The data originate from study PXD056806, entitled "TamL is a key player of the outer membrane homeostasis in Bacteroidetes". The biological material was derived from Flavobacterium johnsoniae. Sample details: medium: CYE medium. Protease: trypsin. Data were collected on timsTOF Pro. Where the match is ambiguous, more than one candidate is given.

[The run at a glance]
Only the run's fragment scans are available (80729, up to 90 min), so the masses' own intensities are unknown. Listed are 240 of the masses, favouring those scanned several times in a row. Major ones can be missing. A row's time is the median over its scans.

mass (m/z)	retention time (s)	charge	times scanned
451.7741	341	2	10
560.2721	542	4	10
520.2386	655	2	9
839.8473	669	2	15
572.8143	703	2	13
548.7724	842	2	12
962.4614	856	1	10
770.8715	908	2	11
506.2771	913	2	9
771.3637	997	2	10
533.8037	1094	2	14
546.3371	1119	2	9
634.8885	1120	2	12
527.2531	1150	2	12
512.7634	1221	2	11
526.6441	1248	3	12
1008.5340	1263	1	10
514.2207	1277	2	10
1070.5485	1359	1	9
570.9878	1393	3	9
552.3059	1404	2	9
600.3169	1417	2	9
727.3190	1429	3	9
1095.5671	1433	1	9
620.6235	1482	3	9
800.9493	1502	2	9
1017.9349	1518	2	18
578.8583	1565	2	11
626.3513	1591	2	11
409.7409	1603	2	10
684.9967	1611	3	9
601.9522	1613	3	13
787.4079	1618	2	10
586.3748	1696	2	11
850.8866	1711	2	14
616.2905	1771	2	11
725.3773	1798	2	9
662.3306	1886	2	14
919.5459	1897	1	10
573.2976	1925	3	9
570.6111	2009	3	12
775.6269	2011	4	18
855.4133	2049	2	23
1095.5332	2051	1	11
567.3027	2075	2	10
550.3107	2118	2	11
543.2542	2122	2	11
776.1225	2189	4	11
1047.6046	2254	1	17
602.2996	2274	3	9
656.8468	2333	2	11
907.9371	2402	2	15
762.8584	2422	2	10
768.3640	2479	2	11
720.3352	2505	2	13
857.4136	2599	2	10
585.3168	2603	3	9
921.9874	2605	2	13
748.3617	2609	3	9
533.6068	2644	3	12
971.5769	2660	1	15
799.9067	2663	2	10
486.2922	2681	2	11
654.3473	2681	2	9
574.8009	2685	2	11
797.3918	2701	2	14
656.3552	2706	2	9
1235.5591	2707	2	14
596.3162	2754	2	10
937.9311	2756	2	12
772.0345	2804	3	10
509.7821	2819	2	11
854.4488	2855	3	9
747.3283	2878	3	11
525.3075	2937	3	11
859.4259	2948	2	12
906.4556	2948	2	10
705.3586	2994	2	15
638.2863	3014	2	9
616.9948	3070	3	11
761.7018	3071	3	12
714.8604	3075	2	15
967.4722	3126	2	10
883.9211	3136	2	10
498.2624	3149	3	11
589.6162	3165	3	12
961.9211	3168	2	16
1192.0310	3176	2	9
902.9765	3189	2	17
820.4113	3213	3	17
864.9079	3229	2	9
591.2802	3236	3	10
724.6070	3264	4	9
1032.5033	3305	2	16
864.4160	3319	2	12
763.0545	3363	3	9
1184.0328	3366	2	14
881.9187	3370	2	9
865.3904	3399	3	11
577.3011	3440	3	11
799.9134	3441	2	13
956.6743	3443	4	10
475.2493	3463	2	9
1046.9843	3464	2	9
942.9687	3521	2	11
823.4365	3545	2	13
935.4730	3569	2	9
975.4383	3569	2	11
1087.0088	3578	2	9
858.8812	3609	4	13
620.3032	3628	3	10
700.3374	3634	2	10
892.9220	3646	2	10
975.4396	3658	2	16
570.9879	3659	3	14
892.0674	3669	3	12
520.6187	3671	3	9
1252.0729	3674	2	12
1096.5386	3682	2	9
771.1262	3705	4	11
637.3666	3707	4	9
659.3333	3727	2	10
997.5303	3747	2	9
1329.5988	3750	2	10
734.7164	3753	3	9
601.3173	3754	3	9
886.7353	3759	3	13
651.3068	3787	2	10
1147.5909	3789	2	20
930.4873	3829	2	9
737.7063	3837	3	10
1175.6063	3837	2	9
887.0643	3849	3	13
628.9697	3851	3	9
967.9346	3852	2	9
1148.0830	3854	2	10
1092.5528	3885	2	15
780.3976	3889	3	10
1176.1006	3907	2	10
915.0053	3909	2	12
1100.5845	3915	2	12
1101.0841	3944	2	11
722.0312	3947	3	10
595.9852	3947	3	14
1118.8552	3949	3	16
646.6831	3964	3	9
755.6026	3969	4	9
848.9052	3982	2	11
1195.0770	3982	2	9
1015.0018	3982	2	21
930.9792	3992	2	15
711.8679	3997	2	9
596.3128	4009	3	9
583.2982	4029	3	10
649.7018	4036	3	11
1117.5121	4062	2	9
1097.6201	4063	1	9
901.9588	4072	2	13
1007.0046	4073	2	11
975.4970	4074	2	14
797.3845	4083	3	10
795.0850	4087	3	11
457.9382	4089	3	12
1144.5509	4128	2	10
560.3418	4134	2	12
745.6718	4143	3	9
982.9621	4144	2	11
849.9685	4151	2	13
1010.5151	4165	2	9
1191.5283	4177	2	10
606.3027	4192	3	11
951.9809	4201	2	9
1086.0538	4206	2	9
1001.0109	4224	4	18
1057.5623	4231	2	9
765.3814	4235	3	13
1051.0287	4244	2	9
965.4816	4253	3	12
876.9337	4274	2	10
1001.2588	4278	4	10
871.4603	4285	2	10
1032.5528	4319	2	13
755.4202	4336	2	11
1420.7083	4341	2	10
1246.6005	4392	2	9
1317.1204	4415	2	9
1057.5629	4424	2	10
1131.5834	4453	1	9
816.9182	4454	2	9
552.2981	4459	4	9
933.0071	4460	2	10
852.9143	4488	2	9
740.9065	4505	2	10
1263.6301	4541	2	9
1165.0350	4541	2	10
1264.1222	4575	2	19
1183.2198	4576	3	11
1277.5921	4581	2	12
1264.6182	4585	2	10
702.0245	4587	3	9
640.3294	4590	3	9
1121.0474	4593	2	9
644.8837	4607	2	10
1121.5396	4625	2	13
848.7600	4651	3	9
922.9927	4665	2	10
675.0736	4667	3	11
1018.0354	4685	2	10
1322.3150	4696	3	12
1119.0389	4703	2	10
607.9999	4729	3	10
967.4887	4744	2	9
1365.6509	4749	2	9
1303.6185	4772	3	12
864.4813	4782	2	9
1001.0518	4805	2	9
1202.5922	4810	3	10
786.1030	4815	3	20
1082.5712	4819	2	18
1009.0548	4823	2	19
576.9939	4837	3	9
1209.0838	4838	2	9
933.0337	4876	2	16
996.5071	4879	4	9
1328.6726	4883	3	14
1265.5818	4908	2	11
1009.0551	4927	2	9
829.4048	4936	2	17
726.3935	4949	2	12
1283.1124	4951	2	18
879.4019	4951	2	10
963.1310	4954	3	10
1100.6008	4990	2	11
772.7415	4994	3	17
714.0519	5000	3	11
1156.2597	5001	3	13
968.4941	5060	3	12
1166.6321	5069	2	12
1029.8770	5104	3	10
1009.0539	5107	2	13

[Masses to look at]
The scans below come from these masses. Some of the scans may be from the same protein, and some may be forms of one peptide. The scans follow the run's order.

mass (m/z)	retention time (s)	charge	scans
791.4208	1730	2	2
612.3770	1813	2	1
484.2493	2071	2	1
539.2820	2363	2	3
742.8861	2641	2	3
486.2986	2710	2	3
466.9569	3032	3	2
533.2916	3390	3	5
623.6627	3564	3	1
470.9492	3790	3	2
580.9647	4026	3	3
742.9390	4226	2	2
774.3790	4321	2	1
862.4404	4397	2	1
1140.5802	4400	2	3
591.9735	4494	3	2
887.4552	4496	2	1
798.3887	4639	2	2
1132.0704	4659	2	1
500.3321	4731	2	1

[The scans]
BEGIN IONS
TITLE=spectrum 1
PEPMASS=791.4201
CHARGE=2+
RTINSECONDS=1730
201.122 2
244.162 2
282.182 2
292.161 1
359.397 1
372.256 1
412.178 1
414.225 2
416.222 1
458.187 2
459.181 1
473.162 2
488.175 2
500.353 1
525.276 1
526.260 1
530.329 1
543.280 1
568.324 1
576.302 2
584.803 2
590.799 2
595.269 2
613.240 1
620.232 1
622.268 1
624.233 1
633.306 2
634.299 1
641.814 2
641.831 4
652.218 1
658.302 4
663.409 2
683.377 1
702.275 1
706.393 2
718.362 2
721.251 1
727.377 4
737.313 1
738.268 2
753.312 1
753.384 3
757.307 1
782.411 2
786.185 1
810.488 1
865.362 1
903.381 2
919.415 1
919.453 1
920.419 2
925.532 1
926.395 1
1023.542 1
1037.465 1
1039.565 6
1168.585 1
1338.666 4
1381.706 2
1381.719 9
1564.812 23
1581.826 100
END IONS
Best match: SLVNEDNFYKKPK [confident, 99%]
Source protein: NTE family protein (SAMN05444388_10988, A0A1M5S1J3)
Annotation: 244.162 -> y2+ | 372.256 -> y3+ | 500.353 -> y4+ | 663.409 -> y5+ | 810.488 -> y6+ | 1039.565 -> y8+ | 1168.585 -> y9+ | 584.803 -> y9++ | 641.831 -> y10++ | 1381.706 -> y11+ | 201.122 -> b2+ | 543.280 -> b5+ | 658.302 -> b6+ | 919.415 -> b8+ | 1338.666 -> b11+ | 718.362 -> b12++ | 633.306 -> y10-NH3++ | 282.182 -> b3-H2O+ | 525.276 -> b5-H2O+ | 526.260 -> b5-NH3+ | 782.411 -> p-H2O++ | 1581.826 -> p+ | 920.419 -> b8+ 13C

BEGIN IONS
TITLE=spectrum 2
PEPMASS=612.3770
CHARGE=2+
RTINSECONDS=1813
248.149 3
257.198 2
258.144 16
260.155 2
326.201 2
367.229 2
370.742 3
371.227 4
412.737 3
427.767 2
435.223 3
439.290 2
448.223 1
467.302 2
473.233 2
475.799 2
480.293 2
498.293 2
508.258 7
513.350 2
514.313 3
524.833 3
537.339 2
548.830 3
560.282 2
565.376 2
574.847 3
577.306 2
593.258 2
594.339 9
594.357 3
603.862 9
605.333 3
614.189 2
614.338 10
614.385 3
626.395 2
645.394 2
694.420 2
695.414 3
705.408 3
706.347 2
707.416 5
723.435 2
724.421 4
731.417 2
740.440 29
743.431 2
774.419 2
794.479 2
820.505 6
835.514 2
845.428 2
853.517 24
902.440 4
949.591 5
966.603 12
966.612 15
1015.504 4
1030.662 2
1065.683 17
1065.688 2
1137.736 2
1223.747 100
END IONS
Best match: SAVLLNLTHKK [confident, 99%]
Source protein: NTE family protein (SAMN05444388_10988, A0A1M5S1J3)
Annotation: 626.395 -> y5+ | 740.440 -> y6+ | 853.517 -> y7+ | 966.612 -> y8+ | 1065.683 -> y9+ | 258.144 -> b3+ | 371.227 -> b4+ | 257.198 -> y2-H2O+ | 835.514 -> y7-H2O+ | 949.591 -> y8-NH3+ | 524.833 -> y9-NH3++ | 694.420 -> b7-NH3+ | 794.479 -> b8-H2O+ | 603.862 -> p-NH3++ | 1223.747 -> p+ | 480.293 -> int(LTHK)

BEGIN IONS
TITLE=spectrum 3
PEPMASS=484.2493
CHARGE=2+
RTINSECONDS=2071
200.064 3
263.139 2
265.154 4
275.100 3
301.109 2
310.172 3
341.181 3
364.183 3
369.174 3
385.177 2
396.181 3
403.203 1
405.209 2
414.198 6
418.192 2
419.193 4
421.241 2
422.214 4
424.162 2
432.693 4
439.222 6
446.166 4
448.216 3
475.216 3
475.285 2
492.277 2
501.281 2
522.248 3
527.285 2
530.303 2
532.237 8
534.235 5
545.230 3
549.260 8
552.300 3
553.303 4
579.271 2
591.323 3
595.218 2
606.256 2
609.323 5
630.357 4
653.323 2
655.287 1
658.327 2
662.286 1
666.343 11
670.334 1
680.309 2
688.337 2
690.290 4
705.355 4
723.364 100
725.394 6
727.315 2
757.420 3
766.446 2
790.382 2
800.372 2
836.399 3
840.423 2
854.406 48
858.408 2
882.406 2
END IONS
Best match: LMGGGLEYK [confident, 99%]
Source protein: NTE family protein (SAMN05444388_10988, A0A1M5S1J3)
Annotation: 310.172 -> y2+ | 439.222 -> y3+ | 552.300 -> y4+ | 609.323 -> y5+ | 666.343 -> y6+ | 723.364 -> y7+ | 854.406 -> y8+ | 658.327 -> b7+ | 705.355 -> y7-H2O+ | 836.399 -> y8-H2O+ | 419.193 -> y8-NH3++

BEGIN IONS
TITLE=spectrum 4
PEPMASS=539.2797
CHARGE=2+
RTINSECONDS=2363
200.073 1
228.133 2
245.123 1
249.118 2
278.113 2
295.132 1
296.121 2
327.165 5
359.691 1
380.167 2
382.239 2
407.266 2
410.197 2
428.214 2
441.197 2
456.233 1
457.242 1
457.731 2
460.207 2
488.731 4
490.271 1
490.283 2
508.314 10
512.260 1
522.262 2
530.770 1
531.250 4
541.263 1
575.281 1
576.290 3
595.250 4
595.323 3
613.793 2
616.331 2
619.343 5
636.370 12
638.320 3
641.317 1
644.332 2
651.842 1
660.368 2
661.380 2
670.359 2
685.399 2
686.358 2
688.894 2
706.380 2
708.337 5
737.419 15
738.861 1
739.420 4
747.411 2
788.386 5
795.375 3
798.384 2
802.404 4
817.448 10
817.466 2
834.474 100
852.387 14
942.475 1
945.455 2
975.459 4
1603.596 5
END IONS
Best match: ENPTQTFLK [confident, 99%]
Source protein: NTE family protein (SAMN05444388_10988, A0A1M5S1J3)
Annotation: 407.266 -> y3+ | 508.314 -> y4+ | 636.370 -> y5+ | 737.419 -> y6+ | 834.474 -> y7+ | 619.343 -> y5-NH3+ | 817.448 -> y7-NH3+ | 530.770 -> p-NH3++ | 327.165 -> int(PTQ) | 428.214 -> int(PTQT) | 575.281 -> int(PTQTF)

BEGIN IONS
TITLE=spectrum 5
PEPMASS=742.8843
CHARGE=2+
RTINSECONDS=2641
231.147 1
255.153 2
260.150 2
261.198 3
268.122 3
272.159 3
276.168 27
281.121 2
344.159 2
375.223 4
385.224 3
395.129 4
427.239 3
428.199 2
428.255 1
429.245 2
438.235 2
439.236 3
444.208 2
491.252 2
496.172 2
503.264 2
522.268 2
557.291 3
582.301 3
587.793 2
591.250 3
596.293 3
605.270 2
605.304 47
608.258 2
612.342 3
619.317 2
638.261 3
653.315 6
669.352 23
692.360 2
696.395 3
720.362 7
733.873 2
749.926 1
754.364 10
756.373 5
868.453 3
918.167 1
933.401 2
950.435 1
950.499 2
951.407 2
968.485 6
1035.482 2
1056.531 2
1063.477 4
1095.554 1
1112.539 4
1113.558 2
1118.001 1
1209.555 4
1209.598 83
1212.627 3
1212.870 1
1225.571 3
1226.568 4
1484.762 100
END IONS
Best match: FKPGSTITYDDLK [confident, 99%]
Source protein: NTE family protein (SAMN05444388_10988, A0A1M5S1J3)
Annotation: 375.223 -> y3+ | 653.315 -> y5+ | 754.364 -> y6+ | 968.485 -> y8+ | 1112.539 -> y10+ | 1209.598 -> y11+ | 605.304 -> y11++ | 669.352 -> y12++ | 276.168 -> b2+ | 1225.571 -> b11+ | 950.499 -> y8-H2O+ | 596.293 -> y11-H2O++ | 733.873 -> p-H2O++ | 1484.762 -> p+ | 557.291 -> int(PGSTIT)

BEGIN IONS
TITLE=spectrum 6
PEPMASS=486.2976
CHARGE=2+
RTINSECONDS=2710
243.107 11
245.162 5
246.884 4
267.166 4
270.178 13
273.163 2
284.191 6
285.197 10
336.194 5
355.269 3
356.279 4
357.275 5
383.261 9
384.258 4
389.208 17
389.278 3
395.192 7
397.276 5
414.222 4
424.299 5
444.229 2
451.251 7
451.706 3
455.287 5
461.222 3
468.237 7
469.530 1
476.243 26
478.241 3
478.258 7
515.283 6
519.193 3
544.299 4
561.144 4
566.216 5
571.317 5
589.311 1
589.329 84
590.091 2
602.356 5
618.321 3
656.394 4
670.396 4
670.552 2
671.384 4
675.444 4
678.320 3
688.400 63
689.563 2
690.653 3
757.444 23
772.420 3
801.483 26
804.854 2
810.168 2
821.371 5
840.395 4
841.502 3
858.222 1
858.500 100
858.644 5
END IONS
Best match: IGLVLSGGGAK [confident, 99%]
Source protein: NTE family protein (SAMN05444388_10988, A0A1M5S1J3)
Annotation: 389.208 -> y5+ | 476.243 -> y6+ | 589.329 -> y7+ | 688.400 -> y8+ | 801.483 -> y9+ | 858.500 -> y10+ | 284.191 -> b3+ | 383.261 -> b4+ | 571.317 -> y7-H2O+ | 670.396 -> y8-H2O+ | 671.384 -> y8-NH3+ | 336.194 -> y8-NH3++ | 355.269 -> a4+ | 243.107 -> int(GGGA) | 270.178 -> int(GLV)

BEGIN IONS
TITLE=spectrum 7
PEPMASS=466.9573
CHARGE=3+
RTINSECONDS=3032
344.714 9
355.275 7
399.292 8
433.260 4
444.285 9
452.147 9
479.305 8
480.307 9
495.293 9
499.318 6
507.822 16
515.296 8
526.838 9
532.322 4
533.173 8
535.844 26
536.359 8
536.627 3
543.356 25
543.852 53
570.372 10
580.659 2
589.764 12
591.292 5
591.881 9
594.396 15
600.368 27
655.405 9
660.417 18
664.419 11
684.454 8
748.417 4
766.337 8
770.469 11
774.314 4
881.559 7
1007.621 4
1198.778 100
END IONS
Best match: AELAVVRPLFRK [probable, 90%]
Source protein: NTE family protein (SAMN05444388_10988, A0A1M5S1J3)
Annotation: 660.417 -> y5+ | 507.822 -> y8++ | 543.356 -> y9++ | 1198.778 -> y10+ | 664.419 -> y11++ | 433.260 -> y3-NH3+ | 499.318 -> y8-NH3++ | 655.405 -> y11-H2O++

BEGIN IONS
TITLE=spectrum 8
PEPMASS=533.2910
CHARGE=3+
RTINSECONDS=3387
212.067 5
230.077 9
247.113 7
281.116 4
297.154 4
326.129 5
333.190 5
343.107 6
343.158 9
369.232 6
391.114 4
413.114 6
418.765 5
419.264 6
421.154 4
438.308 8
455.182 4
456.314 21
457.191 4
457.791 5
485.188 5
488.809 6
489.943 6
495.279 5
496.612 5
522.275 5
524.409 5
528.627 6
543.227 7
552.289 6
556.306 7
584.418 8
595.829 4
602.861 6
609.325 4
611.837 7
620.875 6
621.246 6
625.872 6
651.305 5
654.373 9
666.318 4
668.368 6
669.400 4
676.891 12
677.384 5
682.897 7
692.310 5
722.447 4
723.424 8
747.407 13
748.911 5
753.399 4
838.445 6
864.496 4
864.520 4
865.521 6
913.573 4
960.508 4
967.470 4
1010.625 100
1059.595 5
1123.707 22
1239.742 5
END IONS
Best match: NMNDLPESIKPIVK [probable, 90%]
Source protein: ATP synthase subunit alpha (atpA, A5FL34)
Annotation: 456.314 -> y4+ | 584.418 -> y5+ | 913.573 -> y8+ | 1010.625 -> y9+ | 1123.707 -> y10+ | 676.891 -> y12++ | 495.279 -> y13+++ | 438.308 -> y4-H2O+ | 343.107 -> b3-NH3+

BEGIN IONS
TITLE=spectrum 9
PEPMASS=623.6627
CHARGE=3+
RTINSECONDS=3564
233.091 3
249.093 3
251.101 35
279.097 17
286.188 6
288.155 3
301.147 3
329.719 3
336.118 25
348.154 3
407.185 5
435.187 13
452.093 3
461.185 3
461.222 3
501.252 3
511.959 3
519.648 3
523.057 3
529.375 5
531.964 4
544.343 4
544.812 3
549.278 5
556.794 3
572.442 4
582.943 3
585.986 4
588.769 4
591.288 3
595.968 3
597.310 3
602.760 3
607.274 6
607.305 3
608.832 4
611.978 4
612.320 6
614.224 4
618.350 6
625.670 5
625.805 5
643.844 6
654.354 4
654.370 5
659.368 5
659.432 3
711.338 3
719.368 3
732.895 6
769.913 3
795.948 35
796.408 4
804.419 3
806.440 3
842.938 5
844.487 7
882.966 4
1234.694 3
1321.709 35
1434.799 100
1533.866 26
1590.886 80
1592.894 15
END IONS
Best match: DYGVISFDKGEEIIRK [confident, 99%]
Source protein: NTE family protein (SAMN05444388_10988, A0A1M5S1J3)
Annotation: 529.375 -> y4+ | 329.719 -> y5++ | 844.487 -> y7+ | 1234.694 -> y10+ | 1321.709 -> y11+ | 1434.799 -> y12+ | 1533.866 -> y13+ | 511.959 -> y13+++ | 1590.886 -> y14+ | 795.948 -> y14++ | 279.097 -> b2+ | 336.118 -> b3+ | 435.187 -> b4+ | 286.188 -> y2-NH3+ | 608.832 -> y10-H2O++ | 251.101 -> a2+

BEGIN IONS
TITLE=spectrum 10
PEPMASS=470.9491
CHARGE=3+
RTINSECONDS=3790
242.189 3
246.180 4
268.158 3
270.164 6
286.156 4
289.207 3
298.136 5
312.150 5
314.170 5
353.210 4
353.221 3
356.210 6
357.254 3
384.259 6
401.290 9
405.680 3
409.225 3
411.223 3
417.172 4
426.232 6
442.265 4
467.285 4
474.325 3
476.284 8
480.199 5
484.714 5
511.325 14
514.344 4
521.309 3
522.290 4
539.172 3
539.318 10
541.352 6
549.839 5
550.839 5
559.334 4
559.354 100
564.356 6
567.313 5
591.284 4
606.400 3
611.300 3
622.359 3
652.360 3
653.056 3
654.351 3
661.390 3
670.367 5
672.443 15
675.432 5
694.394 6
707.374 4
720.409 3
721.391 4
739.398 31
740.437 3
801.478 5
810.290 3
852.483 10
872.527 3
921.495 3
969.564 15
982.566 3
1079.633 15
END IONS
Best match: AEIKPAEISAILR [confident, 99%]
Source protein: ATP synthase subunit alpha (atpA, A5FL34)
Annotation: 401.290 -> y3+ | 559.354 -> y5+ | 672.443 -> y6+ | 801.478 -> y7+ | 872.527 -> y8+ | 969.564 -> y9+ | 314.170 -> b3+ | 442.265 -> b4+ | 539.318 -> b5+ | 270.164 -> b5++ | 739.398 -> b7+ | 852.483 -> b8+ | 384.259 -> y3-NH3+ | 541.352 -> y5-H2O+ | 476.284 -> y9-H2O++ | 661.390 -> y12-H2O++ | 521.309 -> b5-H2O+ | 522.290 -> b5-NH3+ | 721.391 -> b7-H2O+ | 921.495 -> b9-H2O+ | 511.325 -> a5+ | 411.223 -> int(PAEI) | 426.232 -> int(KPAE)

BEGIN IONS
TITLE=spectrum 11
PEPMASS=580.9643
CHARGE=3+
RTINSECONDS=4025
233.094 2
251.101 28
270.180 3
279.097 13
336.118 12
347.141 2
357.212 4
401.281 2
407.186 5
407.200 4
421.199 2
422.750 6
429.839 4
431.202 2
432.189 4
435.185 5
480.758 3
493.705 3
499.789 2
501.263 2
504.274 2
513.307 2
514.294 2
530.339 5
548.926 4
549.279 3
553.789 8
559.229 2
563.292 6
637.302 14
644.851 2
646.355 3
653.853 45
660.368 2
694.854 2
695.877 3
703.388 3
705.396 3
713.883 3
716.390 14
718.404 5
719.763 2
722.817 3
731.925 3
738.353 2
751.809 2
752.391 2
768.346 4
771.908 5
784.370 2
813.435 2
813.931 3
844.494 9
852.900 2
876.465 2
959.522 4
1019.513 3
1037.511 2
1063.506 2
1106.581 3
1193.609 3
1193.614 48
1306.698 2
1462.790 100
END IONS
Compared with scan 9, this peptide measures about 128.10 Da lighter. The peaks in common include that scan's b2+, b3+ and b4+. Shifted by that mass: scan 9's y4+ to 401.281 (y3+ here), y7+ to 716.390 (y6+ here), y10+ to 1106.581 (y9+ here), y11+ to 1193.614 (y10+ here), y12+ to 1306.698 (y11+ here).
Best match: DYGVISFDKGEEIIR [confident, 99%]
Source protein: NTE family protein (SAMN05444388_10988, A0A1M5S1J3)
Annotation: 401.281 -> y3+ | 530.339 -> y4+ | 716.390 -> y6+ | 844.494 -> y7+ | 422.750 -> y7++ | 959.522 -> y8+ | 1106.581 -> y9+ | 553.789 -> y9++ | 1193.614 -> y10+ | 1306.698 -> y11+ | 653.853 -> y11++ | 703.388 -> y12++ | 1462.790 -> y13+ | 813.435 -> y14++ | 279.097 -> b2+ | 336.118 -> b3+ | 435.185 -> b4+ | 513.307 -> y4-NH3+ | 644.851 -> y11-H2O++ | 251.101 -> a2+ | 270.180 -> int(GVI) | 357.212 -> int(GVIS) | 813.931 -> y14++ 13C

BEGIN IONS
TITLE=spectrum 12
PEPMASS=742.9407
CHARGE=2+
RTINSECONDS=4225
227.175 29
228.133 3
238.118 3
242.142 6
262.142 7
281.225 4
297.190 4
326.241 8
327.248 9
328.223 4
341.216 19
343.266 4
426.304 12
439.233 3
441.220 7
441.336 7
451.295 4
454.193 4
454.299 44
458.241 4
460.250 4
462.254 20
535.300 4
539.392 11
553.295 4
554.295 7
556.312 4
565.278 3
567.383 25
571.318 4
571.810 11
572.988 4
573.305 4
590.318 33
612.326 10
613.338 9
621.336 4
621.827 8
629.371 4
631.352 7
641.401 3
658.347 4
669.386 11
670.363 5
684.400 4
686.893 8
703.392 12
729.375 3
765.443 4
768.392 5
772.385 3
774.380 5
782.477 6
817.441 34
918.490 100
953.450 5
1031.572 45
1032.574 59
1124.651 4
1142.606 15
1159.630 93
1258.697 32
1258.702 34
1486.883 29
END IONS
Best match: ILVQITNLQSIDK [confident, 99%]
Source protein: NTE family protein (SAMN05444388_10988, A0A1M5S1J3)
Annotation: 262.142 -> y2+ | 462.254 -> y4+ | 590.318 -> y5+ | 703.392 -> y6+ | 817.441 -> y7+ | 918.490 -> y8+ | 1031.572 -> y9+ | 1159.630 -> y10+ | 1258.702 -> y11+ | 227.175 -> b2+ | 326.241 -> b3+ | 454.299 -> b4+ | 567.383 -> b5+ | 782.477 -> b7+ | 1142.606 -> y10-NH3+ | 571.318 -> y10-H2O++ | 571.810 -> y10-NH3++ | 621.336 -> y11-NH3++ | 765.443 -> b7-NH3+ | 426.304 -> a4+ | 539.392 -> a5+ | 228.133 -> int(VQ) | 341.216 -> int(LVQ)

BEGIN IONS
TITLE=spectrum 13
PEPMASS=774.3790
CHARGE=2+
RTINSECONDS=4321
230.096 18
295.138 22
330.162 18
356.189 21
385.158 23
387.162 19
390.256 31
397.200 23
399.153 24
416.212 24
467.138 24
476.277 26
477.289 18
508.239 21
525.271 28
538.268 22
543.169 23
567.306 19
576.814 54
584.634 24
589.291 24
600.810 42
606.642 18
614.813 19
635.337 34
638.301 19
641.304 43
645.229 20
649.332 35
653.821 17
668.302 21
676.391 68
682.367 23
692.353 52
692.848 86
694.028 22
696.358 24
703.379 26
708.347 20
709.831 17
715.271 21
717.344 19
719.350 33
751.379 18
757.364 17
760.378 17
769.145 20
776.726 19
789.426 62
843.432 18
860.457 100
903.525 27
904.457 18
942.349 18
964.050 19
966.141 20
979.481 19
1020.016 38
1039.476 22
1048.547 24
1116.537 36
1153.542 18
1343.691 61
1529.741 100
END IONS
Best match: GM(+15.99)YNYNLLSSLTR [probable, 90%]
Source protein: NTE family protein (SAMN05444388_10988, A0A1M5S1J3)
Annotation: 476.277 -> y4+ | 676.391 -> y6+ | 903.525 -> y8+ | 1343.691 -> y11+ | 645.229 -> b5+ | 525.271 -> y9-NH3++

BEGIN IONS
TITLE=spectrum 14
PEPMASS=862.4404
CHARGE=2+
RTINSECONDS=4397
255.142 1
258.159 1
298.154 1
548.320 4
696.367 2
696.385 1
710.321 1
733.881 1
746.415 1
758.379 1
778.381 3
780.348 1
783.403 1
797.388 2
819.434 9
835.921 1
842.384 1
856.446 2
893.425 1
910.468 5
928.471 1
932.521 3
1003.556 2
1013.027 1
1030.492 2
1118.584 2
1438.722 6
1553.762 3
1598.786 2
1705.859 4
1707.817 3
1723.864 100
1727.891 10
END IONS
Best match: KTNFDDLINDYIPR [possible, 60%]
Source protein: NTE family protein (SAMN05444388_10988, A0A1M5S1J3), if the peptide is right
Annotation: 548.320 -> y4+ | 1003.556 -> y8+ | 1118.584 -> y9+ | 255.142 -> y2-NH3+ | 1723.864 -> p+

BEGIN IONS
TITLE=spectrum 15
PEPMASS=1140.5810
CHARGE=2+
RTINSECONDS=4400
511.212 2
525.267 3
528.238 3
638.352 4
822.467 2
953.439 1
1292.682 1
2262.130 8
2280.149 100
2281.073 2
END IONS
Best match: QGLNDPYTVENQVAIIYAGSK [probable, 90%]
Source protein: ATP synthase subunit alpha (atpA, A5FL34)
Annotation: 525.267 -> y5+ | 638.352 -> y6+ | 822.467 -> y8+ | 1292.682 -> y12+ | 528.238 -> b5+ | 511.212 -> b5-NH3+ | 2280.149 -> p+

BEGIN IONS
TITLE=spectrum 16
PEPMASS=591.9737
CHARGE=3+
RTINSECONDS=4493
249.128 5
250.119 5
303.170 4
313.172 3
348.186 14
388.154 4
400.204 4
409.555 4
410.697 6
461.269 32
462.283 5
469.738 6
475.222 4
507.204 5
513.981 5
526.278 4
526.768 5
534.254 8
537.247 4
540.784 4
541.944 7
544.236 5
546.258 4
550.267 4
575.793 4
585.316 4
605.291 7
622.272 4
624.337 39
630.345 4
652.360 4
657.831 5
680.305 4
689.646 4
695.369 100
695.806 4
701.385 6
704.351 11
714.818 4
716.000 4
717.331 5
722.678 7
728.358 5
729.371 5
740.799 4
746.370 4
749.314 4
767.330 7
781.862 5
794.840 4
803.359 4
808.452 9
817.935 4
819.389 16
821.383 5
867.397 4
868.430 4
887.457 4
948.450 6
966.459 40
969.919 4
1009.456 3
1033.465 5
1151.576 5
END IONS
Best match: VKEFEADFLAYLNSK [confident, 99%]
Source protein: ATP synthase subunit alpha (atpA, A5FL34)
Annotation: 348.186 -> y3+ | 461.269 -> y4+ | 624.337 -> y5+ | 695.369 -> y6+ | 808.452 -> y7+ | 704.351 -> b6+ | 819.389 -> b7+ | 966.459 -> b8+ | 575.793 -> b10++ | 526.768 -> y9-H2O++ | 948.450 -> b8-H2O+ | 475.222 -> b8-NH3++ | 887.457 -> p++ | 534.254 -> int(KEFE)

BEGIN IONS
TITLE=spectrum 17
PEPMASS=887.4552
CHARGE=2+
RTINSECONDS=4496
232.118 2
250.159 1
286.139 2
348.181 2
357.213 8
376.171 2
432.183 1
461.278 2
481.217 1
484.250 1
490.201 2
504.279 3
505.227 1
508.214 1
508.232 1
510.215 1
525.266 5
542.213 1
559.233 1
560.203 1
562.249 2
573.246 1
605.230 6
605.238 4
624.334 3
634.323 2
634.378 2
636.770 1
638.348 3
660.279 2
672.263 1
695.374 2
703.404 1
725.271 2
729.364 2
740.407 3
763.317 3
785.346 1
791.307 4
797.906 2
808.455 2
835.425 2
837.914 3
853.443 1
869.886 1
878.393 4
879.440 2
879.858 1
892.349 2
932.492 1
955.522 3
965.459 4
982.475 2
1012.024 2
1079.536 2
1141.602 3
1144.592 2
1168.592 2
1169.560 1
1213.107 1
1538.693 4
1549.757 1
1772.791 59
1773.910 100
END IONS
Same neutral mass as scan 16, in a different charge state and at about the same time. Shared peaks include scan 16's y3+, y4+, y5+, y6+ and y7+.
Best match: VKEFEADFLAYLNSK [probable, 90%]
Source protein: ATP synthase subunit alpha (atpA, A5FL34)
Annotation: 348.181 -> y3+ | 461.278 -> y4+ | 624.334 -> y5+ | 695.374 -> y6+ | 808.455 -> y7+ | 955.522 -> y8+ | 1141.602 -> y10+ | 837.914 -> y14++ | 357.213 -> b3+ | 504.279 -> b4+ | 1079.536 -> b9+ | 1773.910 -> p+

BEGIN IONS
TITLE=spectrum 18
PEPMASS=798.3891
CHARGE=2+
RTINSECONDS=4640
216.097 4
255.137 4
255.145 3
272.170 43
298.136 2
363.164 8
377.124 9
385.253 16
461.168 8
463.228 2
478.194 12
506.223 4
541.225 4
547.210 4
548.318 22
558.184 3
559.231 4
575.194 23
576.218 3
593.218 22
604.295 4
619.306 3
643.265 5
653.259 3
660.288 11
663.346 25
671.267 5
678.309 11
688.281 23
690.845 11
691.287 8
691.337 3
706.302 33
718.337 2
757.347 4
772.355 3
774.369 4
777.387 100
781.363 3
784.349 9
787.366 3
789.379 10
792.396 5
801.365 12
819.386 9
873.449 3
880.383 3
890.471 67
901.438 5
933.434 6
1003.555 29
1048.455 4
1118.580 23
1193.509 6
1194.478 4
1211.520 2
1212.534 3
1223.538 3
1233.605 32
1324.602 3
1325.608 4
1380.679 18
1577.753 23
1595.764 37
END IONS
Best match: TNFDDLINDYIPR [confident, 99%]
Source protein: NTE family protein (SAMN05444388_10988, A0A1M5S1J3)
Annotation: 272.170 -> y2+ | 385.253 -> y3+ | 548.318 -> y4+ | 663.346 -> y5+ | 777.387 -> y6+ | 890.471 -> y7+ | 1003.555 -> y8+ | 1118.580 -> y9+ | 1233.605 -> y10+ | 1380.679 -> y11+ | 690.845 -> y11++ | 216.097 -> b2+ | 363.164 -> b3+ | 478.194 -> b4+ | 593.218 -> b5+ | 706.302 -> b6+ | 819.386 -> b7+ | 933.434 -> b8+ | 1048.455 -> b9+ | 1211.520 -> b10+ | 1324.602 -> b11+ | 255.145 -> y2-NH3+ | 873.449 -> y7-NH3+ | 461.168 -> b4-NH3+ | 1193.509 -> b10-H2O+ | 678.309 -> a6+ | 789.379 -> p-H2O++ | 1595.764 -> p+ | 506.223 -> int(INDY) | 1325.608 -> b11+ 13C

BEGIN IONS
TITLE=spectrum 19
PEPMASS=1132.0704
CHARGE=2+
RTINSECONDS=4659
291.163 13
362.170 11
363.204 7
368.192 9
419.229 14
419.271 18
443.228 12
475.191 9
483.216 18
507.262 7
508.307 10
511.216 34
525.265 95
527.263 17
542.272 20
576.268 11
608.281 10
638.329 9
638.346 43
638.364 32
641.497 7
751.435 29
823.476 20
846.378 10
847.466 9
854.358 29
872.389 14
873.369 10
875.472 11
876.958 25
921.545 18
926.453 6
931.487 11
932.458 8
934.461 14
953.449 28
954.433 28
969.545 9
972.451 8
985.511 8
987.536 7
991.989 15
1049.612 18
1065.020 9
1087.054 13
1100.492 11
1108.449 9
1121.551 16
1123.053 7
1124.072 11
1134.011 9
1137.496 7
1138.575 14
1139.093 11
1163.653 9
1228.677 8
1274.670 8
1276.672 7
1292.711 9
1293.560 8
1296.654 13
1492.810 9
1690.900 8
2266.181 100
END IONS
Against scan 15, the neutral mass is about 17.02 Da lighter. Recurring here: scan 15's y5+ and y6+. Shifted by that mass: scan 15's b5+ to 511.216.
Best match: (-17.03)-QGLNDPYTVENQVAIIYAGSK [confident, 99%]
Source protein: ATP synthase subunit alpha (atpA, A5FL34)
Annotation: 291.163 -> y3+ | 525.265 -> y5+ | 638.346 -> y6+ | 751.435 -> y7+ | 921.545 -> y9+ | 1049.612 -> y10+ | 1163.653 -> y11+ | 1492.810 -> y14+ | 876.958 -> y16++ | 934.461 -> y17++ | 511.216 -> b5+ | 872.389 -> b8+ | 1100.492 -> b10+ | 507.262 -> y5-H2O+ | 1274.670 -> y12-H2O+ | 638.329 -> y12-NH3++ | 854.358 -> b8-H2O+ | 953.449 -> b9-H2O+ | 954.433 -> b9-NH3+ | 1123.053 -> p-H2O++ | 362.170 -> int(PYT)

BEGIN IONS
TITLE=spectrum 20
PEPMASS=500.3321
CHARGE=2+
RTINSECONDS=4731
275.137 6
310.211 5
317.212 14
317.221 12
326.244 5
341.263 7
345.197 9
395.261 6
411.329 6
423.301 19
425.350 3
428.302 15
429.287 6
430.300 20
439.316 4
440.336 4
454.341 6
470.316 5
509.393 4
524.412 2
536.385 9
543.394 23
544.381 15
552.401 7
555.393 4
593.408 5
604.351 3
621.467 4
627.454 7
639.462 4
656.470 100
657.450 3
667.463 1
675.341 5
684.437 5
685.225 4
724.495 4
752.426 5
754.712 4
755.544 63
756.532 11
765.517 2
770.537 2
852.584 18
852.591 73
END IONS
Best match: FPVLLILGK [confident, 99%]
Source protein: Peptidase family S33 (Fjoh_0693, A5FM35)
Annotation: 317.221 -> y3+ | 430.300 -> y4+ | 543.394 -> y5+ | 656.470 -> y6+ | 755.544 -> y7+ | 852.591 -> y8+ | 310.211 -> int(PVL) | 326.244 -> int(VLL) | 423.301 -> int(PVLL) | 536.385 -> int(PVLLI)

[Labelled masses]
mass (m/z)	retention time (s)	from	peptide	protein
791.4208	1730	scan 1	SLVNEDNFYKKPK	NTE family protein (A0A1M5S1J3)
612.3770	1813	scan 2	SAVLLNLTHKK	NTE family protein (A0A1M5S1J3)
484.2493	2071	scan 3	LMGGGLEYK	NTE family protein (A0A1M5S1J3)
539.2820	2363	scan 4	ENPTQTFLK	NTE family protein (A0A1M5S1J3)
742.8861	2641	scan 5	FKPGSTITYDDLK	NTE family protein (A0A1M5S1J3)
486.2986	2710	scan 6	IGLVLSGGGAK	NTE family protein (A0A1M5S1J3)
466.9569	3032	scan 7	AELAVVRPLFRK	NTE family protein (A0A1M5S1J3)
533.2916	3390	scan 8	NMNDLPESIKPIVK	atpA
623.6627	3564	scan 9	DYGVISFDKGEEIIRK	NTE family protein (A0A1M5S1J3)
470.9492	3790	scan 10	AEIKPAEISAILR	atpA
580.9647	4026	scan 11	DYGVISFDKGEEIIR	NTE family protein (A0A1M5S1J3)
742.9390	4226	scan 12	ILVQITNLQSIDK	NTE family protein (A0A1M5S1J3)
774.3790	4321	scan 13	GM(+15.99)YNYNLLSSLTR	NTE family protein (A0A1M5S1J3)
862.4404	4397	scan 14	KTNFDDLINDYIPR (uncertain)	NTE family protein (A0A1M5S1J3), if the peptide is right
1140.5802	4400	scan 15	QGLNDPYTVENQVAIIYAGSK	atpA
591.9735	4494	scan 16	VKEFEADFLAYLNSK	atpA
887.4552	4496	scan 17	VKEFEADFLAYLNSK	atpA
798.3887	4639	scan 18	TNFDDLINDYIPR	NTE family protein (A0A1M5S1J3)
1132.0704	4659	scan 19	(-17.03)-QGLNDPYTVENQVAIIYAGSK	atpA
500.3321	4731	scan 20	FPVLLILGK	Peptidase family S33 (A5FM35)

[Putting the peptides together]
- Scans 1, 2, 3, 4, 5, 6, 7, 9, 11, 12, 13 and 18: 12 peptides of NTE family protein (SAMN05444388_10988, A0A1M5S1J3). These scans cover residues 54-64, 114-126, 160-172, 274-286, 304-319, 333-345, 377-389, 423-431, 442-452, 538-546 and 616-627 of its 760 residues. Scan 14 may belong here too.
- Scans 8, 10, 15, 16, 17 and 19: 4 peptides of ATP synthase subunit alpha (atpA, A5FL34). These scans cover residues 2-14, 320-333, 447-467 and 478-492 of its 525 residues.